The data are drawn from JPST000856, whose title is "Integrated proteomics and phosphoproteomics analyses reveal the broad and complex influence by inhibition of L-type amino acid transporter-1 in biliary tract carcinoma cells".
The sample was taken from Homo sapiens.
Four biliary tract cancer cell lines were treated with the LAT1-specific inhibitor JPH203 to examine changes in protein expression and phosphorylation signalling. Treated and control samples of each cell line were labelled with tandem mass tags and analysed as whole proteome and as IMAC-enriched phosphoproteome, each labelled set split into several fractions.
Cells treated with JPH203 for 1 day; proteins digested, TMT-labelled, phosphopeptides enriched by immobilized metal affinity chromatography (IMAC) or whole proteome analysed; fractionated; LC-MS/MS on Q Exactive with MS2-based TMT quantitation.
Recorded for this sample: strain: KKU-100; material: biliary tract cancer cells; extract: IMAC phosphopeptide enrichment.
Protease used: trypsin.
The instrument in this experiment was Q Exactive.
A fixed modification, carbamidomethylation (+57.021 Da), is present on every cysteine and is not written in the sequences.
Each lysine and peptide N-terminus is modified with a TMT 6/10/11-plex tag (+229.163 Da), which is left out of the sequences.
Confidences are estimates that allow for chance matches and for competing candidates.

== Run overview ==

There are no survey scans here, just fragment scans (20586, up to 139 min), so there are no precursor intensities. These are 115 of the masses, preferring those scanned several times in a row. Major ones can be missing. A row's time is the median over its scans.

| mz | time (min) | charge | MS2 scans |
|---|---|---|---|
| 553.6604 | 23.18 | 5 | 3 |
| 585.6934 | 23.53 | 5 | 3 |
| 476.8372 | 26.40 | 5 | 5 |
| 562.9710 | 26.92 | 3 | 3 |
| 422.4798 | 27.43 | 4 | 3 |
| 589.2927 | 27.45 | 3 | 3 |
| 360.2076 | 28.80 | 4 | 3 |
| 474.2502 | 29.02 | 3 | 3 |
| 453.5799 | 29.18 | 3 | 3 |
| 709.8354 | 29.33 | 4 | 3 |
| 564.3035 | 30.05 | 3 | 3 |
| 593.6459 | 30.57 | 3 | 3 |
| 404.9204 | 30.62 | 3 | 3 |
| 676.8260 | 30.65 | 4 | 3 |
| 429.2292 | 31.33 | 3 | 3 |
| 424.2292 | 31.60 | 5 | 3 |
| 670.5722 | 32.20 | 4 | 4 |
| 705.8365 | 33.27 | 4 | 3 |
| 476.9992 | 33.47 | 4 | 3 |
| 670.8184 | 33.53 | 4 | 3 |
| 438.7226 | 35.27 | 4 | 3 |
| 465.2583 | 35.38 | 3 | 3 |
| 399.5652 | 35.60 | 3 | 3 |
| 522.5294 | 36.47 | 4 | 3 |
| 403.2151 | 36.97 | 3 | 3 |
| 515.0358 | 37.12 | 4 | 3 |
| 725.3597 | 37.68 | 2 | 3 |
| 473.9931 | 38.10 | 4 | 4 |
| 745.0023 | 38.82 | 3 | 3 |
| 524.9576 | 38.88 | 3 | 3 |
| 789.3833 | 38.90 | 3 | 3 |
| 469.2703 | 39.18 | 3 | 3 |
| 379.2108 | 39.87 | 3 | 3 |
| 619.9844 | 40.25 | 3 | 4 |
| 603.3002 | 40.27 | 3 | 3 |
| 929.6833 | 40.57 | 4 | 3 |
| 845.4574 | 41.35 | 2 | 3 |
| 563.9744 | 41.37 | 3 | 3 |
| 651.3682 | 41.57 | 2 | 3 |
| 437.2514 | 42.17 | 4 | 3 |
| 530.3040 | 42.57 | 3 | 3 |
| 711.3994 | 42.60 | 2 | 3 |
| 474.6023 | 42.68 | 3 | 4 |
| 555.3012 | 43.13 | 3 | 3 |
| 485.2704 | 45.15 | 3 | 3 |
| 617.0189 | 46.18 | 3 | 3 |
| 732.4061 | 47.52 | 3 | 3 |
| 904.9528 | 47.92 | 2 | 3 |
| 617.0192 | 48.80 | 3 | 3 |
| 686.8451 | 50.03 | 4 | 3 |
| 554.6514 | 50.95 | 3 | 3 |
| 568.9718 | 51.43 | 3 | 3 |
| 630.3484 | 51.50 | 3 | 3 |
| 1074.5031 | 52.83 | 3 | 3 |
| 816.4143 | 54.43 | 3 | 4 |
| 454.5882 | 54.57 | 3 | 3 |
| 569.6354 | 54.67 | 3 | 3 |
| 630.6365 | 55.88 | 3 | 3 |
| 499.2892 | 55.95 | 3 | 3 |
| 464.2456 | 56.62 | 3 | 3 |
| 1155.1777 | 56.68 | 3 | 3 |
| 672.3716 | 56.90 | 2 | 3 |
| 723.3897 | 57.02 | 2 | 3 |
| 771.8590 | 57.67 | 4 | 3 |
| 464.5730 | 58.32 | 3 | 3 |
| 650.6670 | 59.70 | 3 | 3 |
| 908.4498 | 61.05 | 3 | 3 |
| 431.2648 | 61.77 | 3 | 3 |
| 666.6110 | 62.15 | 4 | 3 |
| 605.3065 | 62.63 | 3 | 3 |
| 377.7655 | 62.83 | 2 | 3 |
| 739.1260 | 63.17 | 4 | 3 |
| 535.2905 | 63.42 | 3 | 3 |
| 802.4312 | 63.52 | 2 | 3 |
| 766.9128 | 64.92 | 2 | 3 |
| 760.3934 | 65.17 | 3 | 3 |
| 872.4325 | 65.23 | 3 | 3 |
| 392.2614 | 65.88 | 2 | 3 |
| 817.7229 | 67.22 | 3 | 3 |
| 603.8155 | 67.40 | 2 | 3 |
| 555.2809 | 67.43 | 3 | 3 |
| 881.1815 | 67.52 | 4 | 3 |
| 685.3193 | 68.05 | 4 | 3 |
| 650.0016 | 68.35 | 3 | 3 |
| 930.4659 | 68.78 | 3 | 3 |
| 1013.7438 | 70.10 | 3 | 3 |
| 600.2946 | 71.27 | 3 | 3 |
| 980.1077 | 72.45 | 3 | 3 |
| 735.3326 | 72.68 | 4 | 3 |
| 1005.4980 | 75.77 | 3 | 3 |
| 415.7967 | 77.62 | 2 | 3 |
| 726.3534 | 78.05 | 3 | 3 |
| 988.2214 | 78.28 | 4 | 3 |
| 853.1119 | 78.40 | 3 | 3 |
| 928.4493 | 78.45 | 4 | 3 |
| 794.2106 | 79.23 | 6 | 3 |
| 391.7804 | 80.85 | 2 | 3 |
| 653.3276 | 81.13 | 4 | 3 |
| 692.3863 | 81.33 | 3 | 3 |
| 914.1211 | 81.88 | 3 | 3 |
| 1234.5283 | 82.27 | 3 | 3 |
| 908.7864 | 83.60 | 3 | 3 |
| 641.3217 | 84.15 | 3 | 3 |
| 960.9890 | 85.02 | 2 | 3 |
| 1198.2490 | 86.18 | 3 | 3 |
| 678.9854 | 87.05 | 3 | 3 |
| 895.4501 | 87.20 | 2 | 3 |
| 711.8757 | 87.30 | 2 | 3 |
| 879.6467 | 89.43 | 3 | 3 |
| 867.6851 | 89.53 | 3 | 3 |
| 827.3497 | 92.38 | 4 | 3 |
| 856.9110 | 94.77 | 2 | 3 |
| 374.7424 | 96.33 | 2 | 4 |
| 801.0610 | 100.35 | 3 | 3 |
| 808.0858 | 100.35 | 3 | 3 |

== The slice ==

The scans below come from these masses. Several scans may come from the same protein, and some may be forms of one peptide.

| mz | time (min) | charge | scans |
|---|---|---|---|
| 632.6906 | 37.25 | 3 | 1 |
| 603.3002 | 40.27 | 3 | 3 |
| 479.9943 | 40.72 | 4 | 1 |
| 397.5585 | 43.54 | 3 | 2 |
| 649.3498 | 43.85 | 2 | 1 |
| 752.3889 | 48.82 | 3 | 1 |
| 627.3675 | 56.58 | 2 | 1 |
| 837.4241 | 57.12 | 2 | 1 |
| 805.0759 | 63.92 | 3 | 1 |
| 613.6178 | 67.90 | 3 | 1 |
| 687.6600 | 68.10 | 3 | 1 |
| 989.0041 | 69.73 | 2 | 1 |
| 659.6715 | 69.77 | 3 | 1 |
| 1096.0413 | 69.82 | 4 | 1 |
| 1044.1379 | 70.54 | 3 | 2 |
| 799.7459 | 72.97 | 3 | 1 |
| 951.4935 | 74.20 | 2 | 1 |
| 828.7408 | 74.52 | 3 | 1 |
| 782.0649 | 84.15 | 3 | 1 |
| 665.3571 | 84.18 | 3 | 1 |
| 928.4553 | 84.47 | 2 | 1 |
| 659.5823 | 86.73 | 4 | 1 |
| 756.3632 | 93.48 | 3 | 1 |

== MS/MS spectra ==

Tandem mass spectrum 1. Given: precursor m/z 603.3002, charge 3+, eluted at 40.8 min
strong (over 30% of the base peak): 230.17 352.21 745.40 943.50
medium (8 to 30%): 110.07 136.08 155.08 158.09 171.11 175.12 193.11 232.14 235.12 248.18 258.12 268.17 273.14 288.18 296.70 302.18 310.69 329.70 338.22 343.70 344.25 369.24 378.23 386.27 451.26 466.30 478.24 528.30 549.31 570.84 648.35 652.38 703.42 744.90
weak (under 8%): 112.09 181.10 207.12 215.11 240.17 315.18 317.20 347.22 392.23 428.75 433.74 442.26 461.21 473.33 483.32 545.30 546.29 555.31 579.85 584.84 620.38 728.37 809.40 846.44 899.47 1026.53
Peak annotations: -
Shortlist: not identified

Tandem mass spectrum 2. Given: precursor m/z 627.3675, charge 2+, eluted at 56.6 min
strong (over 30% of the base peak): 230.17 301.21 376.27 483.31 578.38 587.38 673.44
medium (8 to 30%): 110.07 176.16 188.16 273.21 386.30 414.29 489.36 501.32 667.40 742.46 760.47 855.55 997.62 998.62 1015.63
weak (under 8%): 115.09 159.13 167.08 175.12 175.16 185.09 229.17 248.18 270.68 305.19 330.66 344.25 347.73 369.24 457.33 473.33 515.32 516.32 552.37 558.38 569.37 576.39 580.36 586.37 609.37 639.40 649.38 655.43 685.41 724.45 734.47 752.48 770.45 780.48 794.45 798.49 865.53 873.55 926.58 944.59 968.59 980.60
Peak annotations: 376.27 is y1; 489.36 is y2; 576.39 is y3; 673.44 is y4; 301.21 is b1; 414.29 is b2; 558.38 is y3-H2O; 655.43 is y4-H2O; 742.46 is y5-H3PO4; 855.55 is y6-H3PO4; 483.31 is b3-H3PO4; 580.36 is b4-H3PO4; 667.40 is b5-H3PO4; 780.48 is b6-H3PO4; 273.21 is a1; 386.30 is a2; 578.38 is p-H3PO4++; 167.08 is PS-H2O internal; 185.09 is PS internal; 230.17 is whole tag
Shortlist:
  AIS[Phospho]PSIK 75%
  ALS[Phospho]PSLK 25%
The sequence fits with Ile and with Leu.
From: Integrator complex subunit 1 (INTS1, Q8N201) (or a close relative)

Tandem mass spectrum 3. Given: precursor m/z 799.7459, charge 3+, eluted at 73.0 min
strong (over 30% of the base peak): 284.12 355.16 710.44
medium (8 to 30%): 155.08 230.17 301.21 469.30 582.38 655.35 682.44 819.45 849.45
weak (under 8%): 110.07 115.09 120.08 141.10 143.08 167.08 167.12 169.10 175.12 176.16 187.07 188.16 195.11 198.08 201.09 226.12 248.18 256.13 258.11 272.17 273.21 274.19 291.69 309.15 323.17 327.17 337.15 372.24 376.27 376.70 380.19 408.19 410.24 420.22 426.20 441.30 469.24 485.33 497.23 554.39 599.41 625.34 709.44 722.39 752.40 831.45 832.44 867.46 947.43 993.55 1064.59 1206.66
Peak annotations: 175.12 is y1; 274.19 is y2; 947.43 is y8; 301.21 is b1; 469.30 is b3; 582.38 is b4; 710.44 is b5; 993.55 is b8; 1064.59 is b9; 1206.66 is b11; 655.35 is y6-H3PO4; 752.40 is y7-H3PO4; 376.70 is y7-H3PO4++; 849.45 is y8-H3PO4; 273.21 is a1; 441.30 is a3; 554.39 is a4; 682.44 is a5; 115.09 is AA-CO internal; 141.10 is PA-CO internal; 143.08 is AA internal; 155.08 is PG internal; 167.12 is PP-CO internal; 169.10 is PA internal; 187.07 is GE internal; 195.11 is PP internal; 201.09 is EA internal; 226.12 is QP internal; 258.11 is GEA internal; 284.12 is PGE internal; 323.17 is PPQ internal; 355.16 is PGEA internal; 410.24 is PALQ internal; 420.22 is PPPQ internal; 426.20 is PGEAA internal; 497.23 is PGEAAA internal; 230.17 is whole tag
Shortlist:
  APALQPGEAAAMIPPPQSS[Phospho]VR 55%
  APALQPGEAAAMIPPPQS[Phospho]SVR 40%
The doubt is over which residue is modified.
From: Isoform 4 of Uncharacterized protein C1orf159 (C1orf159, Q96HA4-4)

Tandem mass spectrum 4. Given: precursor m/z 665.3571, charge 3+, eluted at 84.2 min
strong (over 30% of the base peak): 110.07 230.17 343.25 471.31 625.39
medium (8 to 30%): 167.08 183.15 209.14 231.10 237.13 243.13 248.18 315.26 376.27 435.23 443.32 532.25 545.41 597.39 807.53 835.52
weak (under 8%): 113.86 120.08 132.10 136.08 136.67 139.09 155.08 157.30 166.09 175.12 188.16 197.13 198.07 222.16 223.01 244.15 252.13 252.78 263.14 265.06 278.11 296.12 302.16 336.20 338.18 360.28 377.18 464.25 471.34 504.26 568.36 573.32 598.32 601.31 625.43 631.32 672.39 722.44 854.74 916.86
Peak annotations: 132.10 is y1; 598.32 is y5; 343.25 is b1; 471.31 is b2; 568.36 is b3; 625.39 is b4; 722.44 is b5; 835.52 is b6; 243.13 is y2-H2O; 315.26 is a1; 443.32 is a2; 597.39 is a4; 807.53 is a6; 155.08 is PG internal; 209.14 is VH-CO internal; 231.10 is TE internal; 237.13 is VH internal; 252.13 is PGP internal; 265.06 is PS[Phospho] internal; 336.20 is VHV internal; 338.18 is TVH internal; 435.23 is PTVH internal; 110.07 is Imm-H; 230.17 is whole tag
Shortlist:
  LQPGPLPS[Phospho]PTVHVTEL 80%
  LQPGPLPSPT[Phospho]VHVTEL 20%
The doubt is over which residue is modified.
From: Wilms tumor protein 1-interacting protein (WTIP, A6NIX2)

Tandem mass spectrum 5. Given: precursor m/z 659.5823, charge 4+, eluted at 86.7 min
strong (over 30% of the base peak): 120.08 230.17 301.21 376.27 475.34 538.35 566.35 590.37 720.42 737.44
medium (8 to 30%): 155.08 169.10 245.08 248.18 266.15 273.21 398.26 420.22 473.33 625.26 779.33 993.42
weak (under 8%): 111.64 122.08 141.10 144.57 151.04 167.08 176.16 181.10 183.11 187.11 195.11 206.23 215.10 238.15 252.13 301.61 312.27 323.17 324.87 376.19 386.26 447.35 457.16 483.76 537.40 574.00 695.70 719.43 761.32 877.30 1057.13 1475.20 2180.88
Peak annotations: 376.27 is y1; 475.34 is y2; 590.37 is y3; 737.44 is y4; 301.21 is b1; 398.26 is b2; 566.35 is b4; 720.42 is b6; 719.43 is y4-H2O; 273.21 is a1; 538.35 is a4; 141.10 is PA-CO internal; 155.08 is PG internal; 169.10 is PA internal; 187.11 is VD-CO internal; 195.11 is PP internal; 215.10 is VD internal; 245.08 is DE internal; 252.13 is PGP internal; 266.15 is PPA internal; 323.17 is PAPG internal; 376.19 is LFD internal; 420.22 is PPAPG internal; 120.08 is Imm-F; 230.17 is whole tag
Shortlist:
  APPAPGPAS[Phospho]GGSGEVDELFDVK 55%
  APPAPGPASGGS[Phospho]GEVDELFDVK 35%
The doubt is over which residue is modified.
From: Coatomer subunit epsilon (COPE, O14579)

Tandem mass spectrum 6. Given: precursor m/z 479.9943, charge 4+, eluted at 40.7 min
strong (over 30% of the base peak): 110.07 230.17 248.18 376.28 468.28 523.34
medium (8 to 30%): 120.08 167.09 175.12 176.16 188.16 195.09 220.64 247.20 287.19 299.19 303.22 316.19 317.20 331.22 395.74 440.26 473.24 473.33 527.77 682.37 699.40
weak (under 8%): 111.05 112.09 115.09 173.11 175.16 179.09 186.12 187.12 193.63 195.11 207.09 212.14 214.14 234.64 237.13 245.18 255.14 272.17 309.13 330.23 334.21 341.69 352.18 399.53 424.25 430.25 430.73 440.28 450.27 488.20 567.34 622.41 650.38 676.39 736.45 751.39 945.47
Peak annotations: 376.28 is y1; 523.34 is y2; 622.41 is y3; 736.45 is y4; 331.22 is b1; 468.28 is b2; 234.64 is b2++; 567.34 is b3; 682.37 is b4; 341.69 is b4++; 450.27 is b2-H2O; 751.39 is b5-H3PO4; 945.47 is b7-H3PO4; 473.24 is b7-H3PO4++; 303.22 is a1; 440.28 is a2; 167.09 is HG-CO internal; 195.09 is HG internal; 237.13 is HV internal; 309.13 is GHN internal; 110.07 is Imm-H; 120.08 is Imm-F; 230.17 is whole tag
Shortlist:
  THVDS[Phospho]HGHNVFK picked at isotope +1 98%
From: DNA replication licensing factor MCM2 (MCM2, P49736)

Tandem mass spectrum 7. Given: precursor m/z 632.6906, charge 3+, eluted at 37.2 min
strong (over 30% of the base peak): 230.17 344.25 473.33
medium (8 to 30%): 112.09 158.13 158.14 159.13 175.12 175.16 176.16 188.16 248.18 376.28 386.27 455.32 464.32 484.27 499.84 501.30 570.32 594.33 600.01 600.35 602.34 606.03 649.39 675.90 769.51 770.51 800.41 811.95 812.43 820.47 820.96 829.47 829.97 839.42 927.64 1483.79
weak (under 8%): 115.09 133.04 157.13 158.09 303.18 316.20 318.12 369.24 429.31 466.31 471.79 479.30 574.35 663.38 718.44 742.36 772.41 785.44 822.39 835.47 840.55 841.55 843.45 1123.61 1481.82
Peak annotations: 376.28 is y1; 473.33 is y2; 927.64 is y4; 464.32 is y4++; 499.84 is y5++; 386.27 is b1; 501.30 is b2; 455.32 is y2-H2O; 649.39 is y8-H3PO4++; 484.27 is b2-NH3; 570.32 is b3-H3PO4; 800.41 is b5-H3PO4; 663.38 is b8-H3PO4++; 112.09 is Imm-R-NH3; 230.17 is whole tag
Shortlist:
  RDS[Phospho]TEAPKPK 80%
  RDST[Phospho]EAPKPK 20%
The doubt is over which residue is modified.
From: Integrator complex subunit 1 (INTS1, Q8N201)

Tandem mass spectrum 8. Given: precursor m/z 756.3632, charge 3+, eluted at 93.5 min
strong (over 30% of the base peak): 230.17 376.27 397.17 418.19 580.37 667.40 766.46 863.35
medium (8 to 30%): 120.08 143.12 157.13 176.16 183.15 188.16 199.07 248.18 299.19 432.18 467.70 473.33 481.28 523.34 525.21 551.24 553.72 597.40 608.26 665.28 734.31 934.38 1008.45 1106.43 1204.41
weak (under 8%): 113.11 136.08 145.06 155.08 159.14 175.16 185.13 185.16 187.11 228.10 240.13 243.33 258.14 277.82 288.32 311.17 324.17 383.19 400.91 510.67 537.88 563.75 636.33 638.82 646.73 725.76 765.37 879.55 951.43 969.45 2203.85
Peak annotations: 376.27 is y1; 523.34 is y2; 580.37 is y3; 667.40 is y4; 766.46 is y5; 879.55 is y6; 397.17 is b1; 551.24 is b3; 608.26 is b4; 665.28 is b5; 1204.41 is b10; 734.31 is b6-H3PO4; 863.35 is b7-H3PO4; 934.38 is b8-H3PO4; 1106.43 is b10-H3PO4; 145.06 is SG internal; 155.08 is PG internal; 157.13 is LA-CO internal; 185.13 is LA internal; 187.11 is VS internal; 120.08 is Imm-F; 230.17 is whole tag
Shortlist:
  S[Phospho]PGGGS[Phospho]EAN[Deamidated]GLALVSGFK 90%
From: Tight junction protein ZO-3 (TJP3, O95049)

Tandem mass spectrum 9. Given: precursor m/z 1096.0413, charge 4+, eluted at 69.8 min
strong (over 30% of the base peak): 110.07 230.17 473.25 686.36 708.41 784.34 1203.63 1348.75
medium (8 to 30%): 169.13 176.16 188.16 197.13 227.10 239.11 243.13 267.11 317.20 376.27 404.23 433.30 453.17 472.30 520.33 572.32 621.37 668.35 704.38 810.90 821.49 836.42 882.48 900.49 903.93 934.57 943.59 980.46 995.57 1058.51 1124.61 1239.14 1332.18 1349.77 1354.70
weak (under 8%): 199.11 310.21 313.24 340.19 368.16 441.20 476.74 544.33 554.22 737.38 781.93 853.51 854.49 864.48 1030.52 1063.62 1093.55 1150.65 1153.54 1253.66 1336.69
Peak annotations: 376.27 is y1; 433.30 is y2; 520.33 is y3; 621.37 is y4; 708.41 is y5; 821.49 is y6; 934.57 is y7; 1063.62 is y8; 1150.65 is y9; 1348.75 is y11; 853.51 is y12++; 1203.63 is y18++; 1239.14 is y19++; 1332.18 is y21++; 317.20 is b1; 404.23 is b2; 784.34 is b5; 980.46 is b7; 1093.55 is b8; 473.25 is b3-H3PO4; 572.32 is b4-H3PO4; 686.36 is b5-H3PO4; 882.48 is b7-H3PO4; 995.57 is b8-H3PO4; 1124.61 is b9-H3PO4; 1253.66 is b10-H3PO4; 1354.70 is b11-H3PO4; 810.90 is b13-H3PO4++; 903.93 is b15-H3PO4++; 169.13 is PV-CO internal; 197.13 is PV internal; 199.11 is PT internal; 239.11 is TH internal; 243.13 is LE internal; 267.11 is HE internal; 310.21 is PVL internal; 368.16 is ETH internal; 453.17 is HEGE internal; 110.07 is Imm-H; 230.17 is whole tag
Shortlist:
  SSS[Phospho]VNPVLEETHEGEAPGCEEQKPTSEILSTSGK 95%
From: Thiamine transporter 2 (SLC19A3, Q9BZV2)

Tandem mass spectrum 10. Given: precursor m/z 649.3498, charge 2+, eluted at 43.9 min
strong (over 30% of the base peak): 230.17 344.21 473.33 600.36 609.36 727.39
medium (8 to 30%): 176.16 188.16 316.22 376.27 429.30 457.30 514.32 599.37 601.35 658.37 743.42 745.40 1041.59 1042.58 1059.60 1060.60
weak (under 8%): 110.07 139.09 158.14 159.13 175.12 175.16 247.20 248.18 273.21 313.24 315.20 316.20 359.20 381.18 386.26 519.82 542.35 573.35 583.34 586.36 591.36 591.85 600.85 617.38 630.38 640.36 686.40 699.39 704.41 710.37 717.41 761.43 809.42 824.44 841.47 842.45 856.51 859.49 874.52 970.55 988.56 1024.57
Peak annotations: 376.27 is y1; 591.36 is y3; 344.21 is b1; 573.35 is y3-H2O; 856.51 is y6-H3PO4; 609.36 is b4-H3PO4; 824.44 is b6-H3PO4; 316.22 is a1; 600.36 is p-H3PO4++; 230.17 is whole tag
Shortlist:
  NS[Phospho]PVNTK 75%
  NSPVNT[Phospho]K 10%
The doubt is over which residue is modified.
From: Actin-related protein 2/3 complex subunit 5-like protein (ARPC5L, Q9BPX5)

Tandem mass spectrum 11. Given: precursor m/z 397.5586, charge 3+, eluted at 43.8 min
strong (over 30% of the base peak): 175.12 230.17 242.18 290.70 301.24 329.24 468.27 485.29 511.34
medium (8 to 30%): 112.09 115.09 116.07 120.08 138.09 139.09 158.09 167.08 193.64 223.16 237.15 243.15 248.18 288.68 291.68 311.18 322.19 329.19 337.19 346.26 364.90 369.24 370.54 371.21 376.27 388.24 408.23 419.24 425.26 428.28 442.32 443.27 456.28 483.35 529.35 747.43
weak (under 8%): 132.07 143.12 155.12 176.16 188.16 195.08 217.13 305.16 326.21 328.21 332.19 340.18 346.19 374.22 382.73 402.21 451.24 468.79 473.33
Peak annotations: 175.12 is y1; 388.24 is y3; 485.29 is y4; 243.15 is y4++; 291.68 is y5++; 329.24 is b1; 442.32 is b2; 158.09 is y1-NH3; 371.21 is y3-NH3; 468.27 is y4-NH3; 382.73 is y7-H3PO4++; 511.34 is b3-H3PO4; 301.24 is a1; 364.90 is p-H3PO4+++; 311.18 is PGR internal; 408.23 is PPGR internal; 112.09 is Imm-R-NH3; 230.17 is whole tag
Shortlist:
  VLS[Phospho]PPGRR 99%
From: Thioredoxin reductase 3 (TXNRD3, Q86VQ6)

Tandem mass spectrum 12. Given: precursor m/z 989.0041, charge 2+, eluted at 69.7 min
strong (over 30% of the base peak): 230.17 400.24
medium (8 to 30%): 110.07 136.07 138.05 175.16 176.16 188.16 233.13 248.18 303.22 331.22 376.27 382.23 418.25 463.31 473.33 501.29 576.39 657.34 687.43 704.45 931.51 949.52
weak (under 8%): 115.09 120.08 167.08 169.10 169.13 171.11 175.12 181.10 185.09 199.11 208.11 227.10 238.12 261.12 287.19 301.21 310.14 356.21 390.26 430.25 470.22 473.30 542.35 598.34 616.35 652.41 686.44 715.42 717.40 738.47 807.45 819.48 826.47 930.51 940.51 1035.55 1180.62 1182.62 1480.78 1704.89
Peak annotations: 376.27 is y1; 463.31 is y2; 576.39 is y3; 704.45 is y4; 819.48 is y5; 1035.55 is y7; 1182.62 is y8; 331.22 is b1; 418.25 is b2; 686.44 is y4-H2O; 687.43 is y4-NH3; 930.51 is y6-H2O; 400.24 is b2-H2O; 598.34 is b4-H3PO4; 931.51 is b7-H3PO4; 303.22 is a1; 390.26 is a2; 120.08 is Imm-F; 230.17 is whole tag
Shortlist:
  TSPT[Phospho]VFSEDQLSK 55%
  TSPTVFS[Phospho]EDQLSK 30%
  TS[Phospho]PTVFSEDQLSK 10%
The doubt is over which residue is modified.
From: Isoform 2 of Eomesodermin homolog (EOMES, O95936-2) (or a close relative)

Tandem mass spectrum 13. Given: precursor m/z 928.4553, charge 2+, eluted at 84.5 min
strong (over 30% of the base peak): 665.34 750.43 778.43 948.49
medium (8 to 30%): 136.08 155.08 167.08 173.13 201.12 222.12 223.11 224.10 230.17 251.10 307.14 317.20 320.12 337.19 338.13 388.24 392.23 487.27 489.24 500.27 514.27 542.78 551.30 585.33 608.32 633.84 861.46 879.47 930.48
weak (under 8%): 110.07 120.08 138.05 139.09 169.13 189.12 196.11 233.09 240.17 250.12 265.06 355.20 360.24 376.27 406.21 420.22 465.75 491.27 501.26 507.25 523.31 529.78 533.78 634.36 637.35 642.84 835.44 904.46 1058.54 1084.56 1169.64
Peak annotations: -
Shortlist: not identified

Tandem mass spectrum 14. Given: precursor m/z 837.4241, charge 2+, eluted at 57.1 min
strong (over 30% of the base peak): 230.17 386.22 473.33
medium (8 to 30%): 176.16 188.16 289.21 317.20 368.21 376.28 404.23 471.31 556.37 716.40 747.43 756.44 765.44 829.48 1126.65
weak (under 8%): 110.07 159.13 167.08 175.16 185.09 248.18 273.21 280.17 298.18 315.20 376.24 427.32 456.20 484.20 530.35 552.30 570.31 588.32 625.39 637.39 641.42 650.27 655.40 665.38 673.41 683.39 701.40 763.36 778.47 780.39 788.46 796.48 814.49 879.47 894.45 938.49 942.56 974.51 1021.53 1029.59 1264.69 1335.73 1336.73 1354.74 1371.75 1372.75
Peak annotations: 376.28 is y1; 473.33 is y2; 780.39 is y4; 317.20 is b1; 484.20 is b2; 894.45 is b6; 556.37 is y3-CH4SO; 716.40 is y4-CH4SO; 829.48 is y5-CH4SO; 942.56 is y6-CH4SO; 1029.59 is y7-CH4SO; 1126.65 is y8-CH4SO; 386.22 is b2-H3PO4; 570.31 is b4-H3PO4; 650.27 is b4-H2O; 683.39 is b5-H3PO4; 763.36 is b5-H2O; 796.48 is b6-H3PO4; 289.21 is a1; 456.20 is a2; 280.17 is PSI-H2O internal; 298.18 is PSI internal; 230.17 is whole tag
Shortlist:
  SS[Phospho]PSIICM[Oxidation]PK 95%
From: CCR4-NOT transcription complex subunit 2 (CNOT2, Q9NZN8)

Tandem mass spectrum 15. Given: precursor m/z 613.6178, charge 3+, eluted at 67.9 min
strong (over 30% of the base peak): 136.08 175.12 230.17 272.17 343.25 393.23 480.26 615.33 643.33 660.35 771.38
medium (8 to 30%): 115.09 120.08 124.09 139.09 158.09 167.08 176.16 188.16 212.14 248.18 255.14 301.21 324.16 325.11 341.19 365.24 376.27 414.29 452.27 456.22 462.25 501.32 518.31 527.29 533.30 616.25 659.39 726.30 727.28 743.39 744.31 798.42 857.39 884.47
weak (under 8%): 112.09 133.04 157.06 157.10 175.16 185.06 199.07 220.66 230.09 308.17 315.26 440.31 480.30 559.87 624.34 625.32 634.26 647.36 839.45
Peak annotations: 175.12 is y1; 272.17 is y2; 393.23 is b1; 480.26 is b2; 643.33 is b3; 771.38 is b4; 884.47 is b5; 158.09 is y1-NH3; 255.14 is y2-NH3; 341.19 is y3-H3PO4; 456.22 is y4-H3PO4; 616.25 is y5-H3PO4; 744.31 is y6-H3PO4; 857.39 is y7-H3PO4; 462.25 is b2-H2O; 625.32 is b3-H2O; 365.24 is a1; 452.27 is a2; 615.33 is a3; 743.39 is a4; 112.09 is Imm-R-NH3; 133.04 is Imm-C(cam); 136.08 is Imm-Y; 230.17 is whole tag
Shortlist:
  YSYQLLQCDS[Phospho]PR 99%
From: Histone-lysine N-methyltransferase SETD5 (SETD5, Q9C0A6)

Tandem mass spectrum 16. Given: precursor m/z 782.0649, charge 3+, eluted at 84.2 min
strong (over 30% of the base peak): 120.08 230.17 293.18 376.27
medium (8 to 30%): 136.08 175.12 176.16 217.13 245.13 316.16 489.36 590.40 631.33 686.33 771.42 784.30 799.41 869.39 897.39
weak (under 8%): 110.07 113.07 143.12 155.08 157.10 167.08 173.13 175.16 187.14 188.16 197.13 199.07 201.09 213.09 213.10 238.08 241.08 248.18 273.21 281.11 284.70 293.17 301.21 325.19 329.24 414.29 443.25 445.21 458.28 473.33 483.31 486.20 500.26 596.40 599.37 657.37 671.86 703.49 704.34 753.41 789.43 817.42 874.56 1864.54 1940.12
Peak annotations: 376.27 is y1; 489.36 is y2; 590.40 is y3; 703.49 is y4; 874.56 is y6; 784.30 is b6; 897.39 is b7; 443.25 is b3-H3PO4; 500.26 is b4-H3PO4; 686.33 is b6-H3PO4; 799.41 is b7-H3PO4; 869.39 is a7; 316.16 is PFA internal; 445.21 is PFAE internal; 120.08 is Imm-F; 230.17 is whole tag
Shortlist:
  GSS[Phospho]GEGLPFAEEGNLTIK 60%
  GS[Phospho]SGEGLPFAEEGNLTIK 40%
The doubt is over which residue is modified.
From: Caskin-2 (CASKIN2, Q8WXE0)

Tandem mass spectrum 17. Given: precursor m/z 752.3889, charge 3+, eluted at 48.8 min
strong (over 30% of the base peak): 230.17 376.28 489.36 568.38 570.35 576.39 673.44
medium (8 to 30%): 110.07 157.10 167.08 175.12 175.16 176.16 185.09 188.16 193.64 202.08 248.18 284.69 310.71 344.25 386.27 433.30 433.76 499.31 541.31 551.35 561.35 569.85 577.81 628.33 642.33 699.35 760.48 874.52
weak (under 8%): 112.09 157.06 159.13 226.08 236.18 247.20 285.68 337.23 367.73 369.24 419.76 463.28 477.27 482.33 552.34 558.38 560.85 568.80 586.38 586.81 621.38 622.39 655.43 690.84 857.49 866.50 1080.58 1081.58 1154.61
Peak annotations: 376.28 is y1; 489.36 is y2; 576.39 is y3; 673.44 is y4; 337.23 is y4++; 760.48 is y5; 874.52 is y6; 386.27 is b1; 193.64 is b1++; 558.38 is y3-H2O; 655.43 is y4-H2O; 857.49 is y6-NH3; 482.33 is b2-NH3; 568.38 is b3-H3PO4; 284.69 is b3-H3PO4++; 866.50 is b6-H3PO4; 433.76 is b6-H3PO4++; 477.27 is b7-H3PO4++; 1154.61 is b9-H3PO4; 577.81 is b9-H3PO4++; 642.33 is b10-H3PO4++; 699.35 is b11-H3PO4++; 157.10 is PS-CO internal; 167.08 is PS-H2O internal; 185.09 is PS internal; 202.08 is SN internal; 112.09 is Imm-R-NH3; 230.17 is whole tag
Shortlist:
  RLS[Phospho]PSNSSNENSPSIK 95%
From: Isoform 2 of Eomesodermin homolog (EOMES, O95936-2) (or a close relative)

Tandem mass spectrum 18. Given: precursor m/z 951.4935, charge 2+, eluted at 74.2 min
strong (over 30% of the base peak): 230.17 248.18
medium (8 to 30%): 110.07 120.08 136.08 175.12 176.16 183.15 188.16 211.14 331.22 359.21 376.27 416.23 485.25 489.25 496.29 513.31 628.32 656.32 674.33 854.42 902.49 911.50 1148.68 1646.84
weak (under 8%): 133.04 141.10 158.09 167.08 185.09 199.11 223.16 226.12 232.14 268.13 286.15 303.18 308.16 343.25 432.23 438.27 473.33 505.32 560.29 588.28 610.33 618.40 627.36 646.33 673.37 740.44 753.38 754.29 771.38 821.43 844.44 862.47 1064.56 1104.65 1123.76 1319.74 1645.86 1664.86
Peak annotations: 175.12 is y1; 232.14 is y2; 303.18 is y3; 513.31 is y5; 627.36 is y6; 740.44 is y7; 1148.68 is y11; 1319.74 is y13; 359.21 is b1; 416.23 is b2; 754.29 is b5; 158.09 is y1-NH3; 286.15 is y3-NH3; 496.29 is y5-NH3; 610.33 is y6-NH3; 485.25 is b3-H3PO4; 656.32 is b5-H3PO4; 753.38 is b6-H3PO4; 854.42 is b7-H3PO4; 1064.56 is b9-H3PO4; 331.22 is a1; 902.49 is p-H3PO4++; 438.27 is PLIN internal; 230.17 is whole tag
Shortlist:
  EGS[Phospho]GNPTPLINPLAGR 85%
From: CCR4-NOT transcription complex subunit 2 (CNOT2, Q9NZN8)

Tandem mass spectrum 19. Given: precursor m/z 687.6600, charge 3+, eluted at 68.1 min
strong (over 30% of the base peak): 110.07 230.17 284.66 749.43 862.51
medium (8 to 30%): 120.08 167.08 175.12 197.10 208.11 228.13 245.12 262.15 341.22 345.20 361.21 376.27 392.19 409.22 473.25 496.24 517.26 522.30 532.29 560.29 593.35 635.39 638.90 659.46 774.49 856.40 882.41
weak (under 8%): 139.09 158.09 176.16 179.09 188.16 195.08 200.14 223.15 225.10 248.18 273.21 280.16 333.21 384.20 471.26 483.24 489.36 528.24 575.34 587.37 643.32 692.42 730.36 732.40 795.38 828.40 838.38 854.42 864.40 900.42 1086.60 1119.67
Peak annotations: 175.12 is y1; 262.15 is y2; 409.22 is y3; 522.30 is y4; 635.39 is y5; 749.43 is y6; 862.51 is y7; 1086.60 is y9; 345.20 is b1; 473.25 is b2; 560.29 is b3; 158.09 is y1-NH3; 245.12 is y2-NH3; 392.19 is y3-NH3; 732.40 is y6-NH3; 643.32 is b4-H2O; 730.36 is b5-H3PO4; 532.29 is a3; 197.10 is SH-CO internal; 200.14 is IN-CO internal; 225.10 is SH internal; 228.13 is IN internal; 341.22 is INL internal; 110.07 is Imm-H; 120.08 is Imm-F; 230.17 is whole tag
Shortlist:
  DQSTS[Phospho]M[Oxidation]SHINLLFSR 50%
  DQST[Phospho]SM[Oxidation]SHINLLFSR 45%
  DQSTSM[Oxidation]S[Phospho]HINLLFSR 5%
The doubt is over which residue is modified.
From: Protein FAM171A1 (FAM171A1, Q5VUB5)

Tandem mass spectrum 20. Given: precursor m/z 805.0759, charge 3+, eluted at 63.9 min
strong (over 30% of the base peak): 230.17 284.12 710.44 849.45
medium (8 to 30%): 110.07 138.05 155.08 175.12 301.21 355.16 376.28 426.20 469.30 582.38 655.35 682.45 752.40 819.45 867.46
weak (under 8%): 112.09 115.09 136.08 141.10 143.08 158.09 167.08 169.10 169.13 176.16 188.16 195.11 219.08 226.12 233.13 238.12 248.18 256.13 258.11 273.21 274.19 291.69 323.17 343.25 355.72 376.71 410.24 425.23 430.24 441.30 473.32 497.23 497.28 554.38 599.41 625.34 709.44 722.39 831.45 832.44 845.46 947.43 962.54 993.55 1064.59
Peak annotations: 175.12 is y1; 274.19 is y2; 947.43 is y8; 301.21 is b1; 469.30 is b3; 582.38 is b4; 710.44 is b5; 993.55 is b8; 1064.59 is b9; 158.09 is y1-NH3; 430.24 is y4-H3PO4; 655.35 is y6-H3PO4; 752.40 is y7-H3PO4; 376.71 is y7-H3PO4++; 849.45 is y8-H3PO4; 425.23 is y8-H3PO4++; 962.54 is y9-H3PO4; 273.21 is a1; 441.30 is a3; 554.38 is a4; 682.45 is a5; 115.09 is AA-CO internal; 141.10 is PA-CO internal; 143.08 is AA internal; 155.08 is PG internal; 169.10 is PA internal; 195.11 is PP internal; 219.08 is AM[Oxidation] internal; 226.12 is QP internal; 258.11 is GEA internal; 284.12 is PGE internal; 323.17 is PPQ internal; 355.16 is PGEA internal; 410.24 is PALQ internal; 426.20 is PGEAA internal; 497.23 is PGEAAA internal; 112.09 is Imm-R-NH3; 230.17 is whole tag
Shortlist:
  APALQPGEAAAM[Oxidation]IPPPQSS[Phospho]VR 55%
  APALQPGEAAAM[Oxidation]IPPPQS[Phospho]SVR 45%
The doubt is over which residue is modified.
From: Isoform 4 of Uncharacterized protein C1orf159 (C1orf159, Q96HA4-4)

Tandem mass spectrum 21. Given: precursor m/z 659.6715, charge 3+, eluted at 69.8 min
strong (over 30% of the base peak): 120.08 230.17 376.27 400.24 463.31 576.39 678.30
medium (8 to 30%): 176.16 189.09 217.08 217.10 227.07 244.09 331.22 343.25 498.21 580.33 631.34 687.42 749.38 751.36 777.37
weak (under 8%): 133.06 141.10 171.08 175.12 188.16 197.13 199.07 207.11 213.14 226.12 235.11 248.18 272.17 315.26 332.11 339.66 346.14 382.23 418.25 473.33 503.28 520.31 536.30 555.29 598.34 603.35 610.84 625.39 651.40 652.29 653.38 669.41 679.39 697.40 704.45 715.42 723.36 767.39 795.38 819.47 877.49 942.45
Peak annotations: 376.27 is y1; 463.31 is y2; 576.39 is y3; 704.45 is y4; 819.47 is y5; 331.22 is b1; 498.21 is b2; 795.38 is b5; 942.45 is b6; 687.42 is y4-NH3; 400.24 is b2-H3PO4; 598.34 is b4-H3PO4; 678.30 is b4-H2O; 697.40 is b5-H3PO4; 777.37 is b5-H2O; 767.39 is a5; 189.09 is SE-CO internal; 199.07 is SE-H2O internal; 207.11 is FS-CO internal; 217.08 is SE internal; 217.10 is FS-H2O internal; 235.11 is FS internal; 244.09 is DQ internal; 332.11 is SED internal; 120.08 is Imm-F; 230.17 is whole tag
Shortlist:
  TS[Phospho]PTVFSEDQLSK 99%
From: Isoform 2 of Eomesodermin homolog (EOMES, O95936-2) (or a close relative)

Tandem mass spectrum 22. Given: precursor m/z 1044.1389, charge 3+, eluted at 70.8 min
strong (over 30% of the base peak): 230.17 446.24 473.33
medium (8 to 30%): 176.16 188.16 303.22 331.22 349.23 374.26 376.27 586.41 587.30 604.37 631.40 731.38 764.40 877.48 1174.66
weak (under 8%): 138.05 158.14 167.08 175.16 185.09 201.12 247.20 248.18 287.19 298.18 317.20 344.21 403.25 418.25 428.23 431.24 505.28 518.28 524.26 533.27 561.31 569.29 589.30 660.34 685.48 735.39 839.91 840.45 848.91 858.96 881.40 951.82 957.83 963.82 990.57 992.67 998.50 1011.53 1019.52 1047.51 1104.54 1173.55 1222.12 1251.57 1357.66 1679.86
Peak annotations: 376.27 is y1; 473.33 is y2; 604.37 is y3; 764.40 is y4; 877.48 is y5; 990.57 is y6; 1174.66 is y8; 331.22 is b1; 446.24 is b2; 428.23 is b2-H2O; 303.22 is a1; 418.25 is a2; 167.08 is SP-H2O internal; 185.09 is SP internal; 201.12 is SI internal; 298.18 is PSI internal; 230.17 is whole tag
Shortlist:
  TN[Deamidated]S[Phospho]M[Oxidation]S[Phospho]SSGLGSPNRSSPSIICMPK 35%
  TNS[Phospho]M[Oxidation]SSSGLGSPNRSS[Phospho]PSIICMPK picked at isotope +1 5%
  TNSM[Oxidation]S[Phospho]SSGLGSPNRSS[Phospho]PSIICMPK picked at isotope +1 5%
  TNS[Phospho]M[Oxidation]S[Phospho]SSGLGSPN[Deamidated]RSSPSIICMPK 5%
From: CCR4-NOT transcription complex subunit 2 (CNOT2, Q9NZN8), if the peptide is right

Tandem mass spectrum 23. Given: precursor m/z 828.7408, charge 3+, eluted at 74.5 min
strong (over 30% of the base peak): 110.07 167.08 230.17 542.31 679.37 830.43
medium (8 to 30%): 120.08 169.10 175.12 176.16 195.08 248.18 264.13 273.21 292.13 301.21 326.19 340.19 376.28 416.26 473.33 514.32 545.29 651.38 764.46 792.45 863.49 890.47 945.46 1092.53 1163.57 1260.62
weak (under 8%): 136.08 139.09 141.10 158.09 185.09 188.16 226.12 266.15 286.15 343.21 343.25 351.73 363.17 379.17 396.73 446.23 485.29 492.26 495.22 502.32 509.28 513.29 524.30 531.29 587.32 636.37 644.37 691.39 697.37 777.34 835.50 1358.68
Peak annotations: 175.12 is y1; 416.26 is y3; 531.29 is y4; 266.15 is y4++; 644.37 is y5; 830.43 is y7; 945.46 is y8; 1092.53 is y9; 1163.57 is y10; 1260.62 is y11; 301.21 is b1; 485.29 is b3; 542.31 is b4; 679.37 is b5; 340.19 is b5++; 792.45 is b6; 396.73 is b6++; 863.49 is b7; 158.09 is y1-NH3; 286.15 is y2-NH3; 524.30 is b4-H2O; 273.21 is a1; 514.32 is a4; 651.38 is a5; 764.46 is a6; 835.50 is a7; 141.10 is AP-CO internal; 167.08 is PS-H2O internal; 169.10 is AP internal; 185.09 is PS internal; 379.17 is PSGH internal; 492.26 is PSGHL internal; 110.07 is Imm-H; 120.08 is Imm-F; 230.17 is whole tag
Shortlist:
  APSGHLAPS[Phospho]PPAFDGELDLQR 99%
From: Zinc finger protein 219 (ZNF219, Q9P2Y4)

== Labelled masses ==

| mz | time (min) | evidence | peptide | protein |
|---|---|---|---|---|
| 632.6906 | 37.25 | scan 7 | RDS[Phospho]TEAPKPK (site uncertain) | INTS1 |
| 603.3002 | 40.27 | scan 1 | no label | - |
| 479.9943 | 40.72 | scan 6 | THVDS[Phospho]HGHNVFK picked at isotope +1 | MCM2 |
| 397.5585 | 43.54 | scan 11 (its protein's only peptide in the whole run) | VLS[Phospho]PPGRR | TXNRD3 (rests on one peptide) |
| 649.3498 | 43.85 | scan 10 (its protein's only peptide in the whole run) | NS[Phospho]PVNTK (site uncertain) | ARPC5L (rests on one peptide) |
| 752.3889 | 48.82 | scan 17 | RLS[Phospho]PSNSSNENSPSIK | EOMES (or a close relative) |
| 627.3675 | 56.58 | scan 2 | AIS[Phospho]PSIK (I or L uncertain) | INTS1 (or a close relative) |
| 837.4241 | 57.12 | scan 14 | SS[Phospho]PSIICM[Oxidation]PK | CNOT2 |
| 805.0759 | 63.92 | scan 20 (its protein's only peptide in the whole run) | APALQPGEAAAM[Oxidation]IPPPQSS[Phospho]VR (site uncertain) | C1orf159 (rests on one peptide) |
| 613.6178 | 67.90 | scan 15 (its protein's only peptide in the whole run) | YSYQLLQCDS[Phospho]PR | SETD5 (rests on one peptide) |
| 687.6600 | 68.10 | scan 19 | DQSTS[Phospho]M[Oxidation]SHINLLFSR (site uncertain) | FAM171A1 |
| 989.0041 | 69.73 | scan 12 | TSPT[Phospho]VFSEDQLSK (site uncertain) | EOMES (or a close relative) |
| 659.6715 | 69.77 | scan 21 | TS[Phospho]PTVFSEDQLSK | EOMES (or a close relative) |
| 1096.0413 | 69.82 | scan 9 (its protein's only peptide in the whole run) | SSS[Phospho]VNPVLEETHEGEAPGCEEQKPTSEILSTSGK | SLC19A3 (rests on one peptide) |
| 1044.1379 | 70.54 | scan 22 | TN[Deamidated]S[Phospho]M[Oxidation]S[Phospho]SSGLGSPNRSSPSIICMPK (only a guess) | CNOT2, if the peptide is right |
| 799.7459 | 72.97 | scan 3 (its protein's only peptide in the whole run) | APALQPGEAAAMIPPPQSS[Phospho]VR (site uncertain) | C1orf159 (rests on one peptide) |
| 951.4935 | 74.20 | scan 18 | EGS[Phospho]GNPTPLINPLAGR | CNOT2 |
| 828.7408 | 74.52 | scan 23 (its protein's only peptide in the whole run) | APSGHLAPS[Phospho]PPAFDGELDLQR | ZNF219 (rests on one peptide) |
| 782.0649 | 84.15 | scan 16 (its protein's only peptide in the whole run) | GSS[Phospho]GEGLPFAEEGNLTIK (site uncertain) | CASKIN2 (rests on one peptide) |
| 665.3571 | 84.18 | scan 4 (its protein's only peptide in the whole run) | LQPGPLPS[Phospho]PTVHVTEL (site uncertain) | WTIP (rests on one peptide) |
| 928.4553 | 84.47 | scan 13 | no label | - |
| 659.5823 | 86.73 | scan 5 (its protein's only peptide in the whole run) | APPAPGPAS[Phospho]GGSGEVDELFDVK (site uncertain) | COPE (rests on one peptide) |
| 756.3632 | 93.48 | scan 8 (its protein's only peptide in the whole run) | S[Phospho]PGGGS[Phospho]EAN[Deamidated]GLALVSGFK | TJP3 (rests on one peptide) |

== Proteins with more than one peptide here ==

- Scans 2 and 7: 2 peptides of Integrator complex subunit 1 (INTS1, Q8N201). These scans cover residues 102-108 and 1316-1325 of its 2190 residues. 1 of the peptides could also come from a close relative.
- Scans 12, 17 and 21: 2 peptides of Isoform 2 of Eomesodermin homolog (EOMES, O95936-2). These scans cover residues 328-340 and 377-392 of its 419 residues. Each could also come from a close relative.
- Scans 14 and 18: 2 peptides of CCR4-NOT transcription complex subunit 2 (CNOT2, Q9NZN8). These scans cover residues 169-178 and 240-255 of its 540 residues. Scan 22 may belong here too.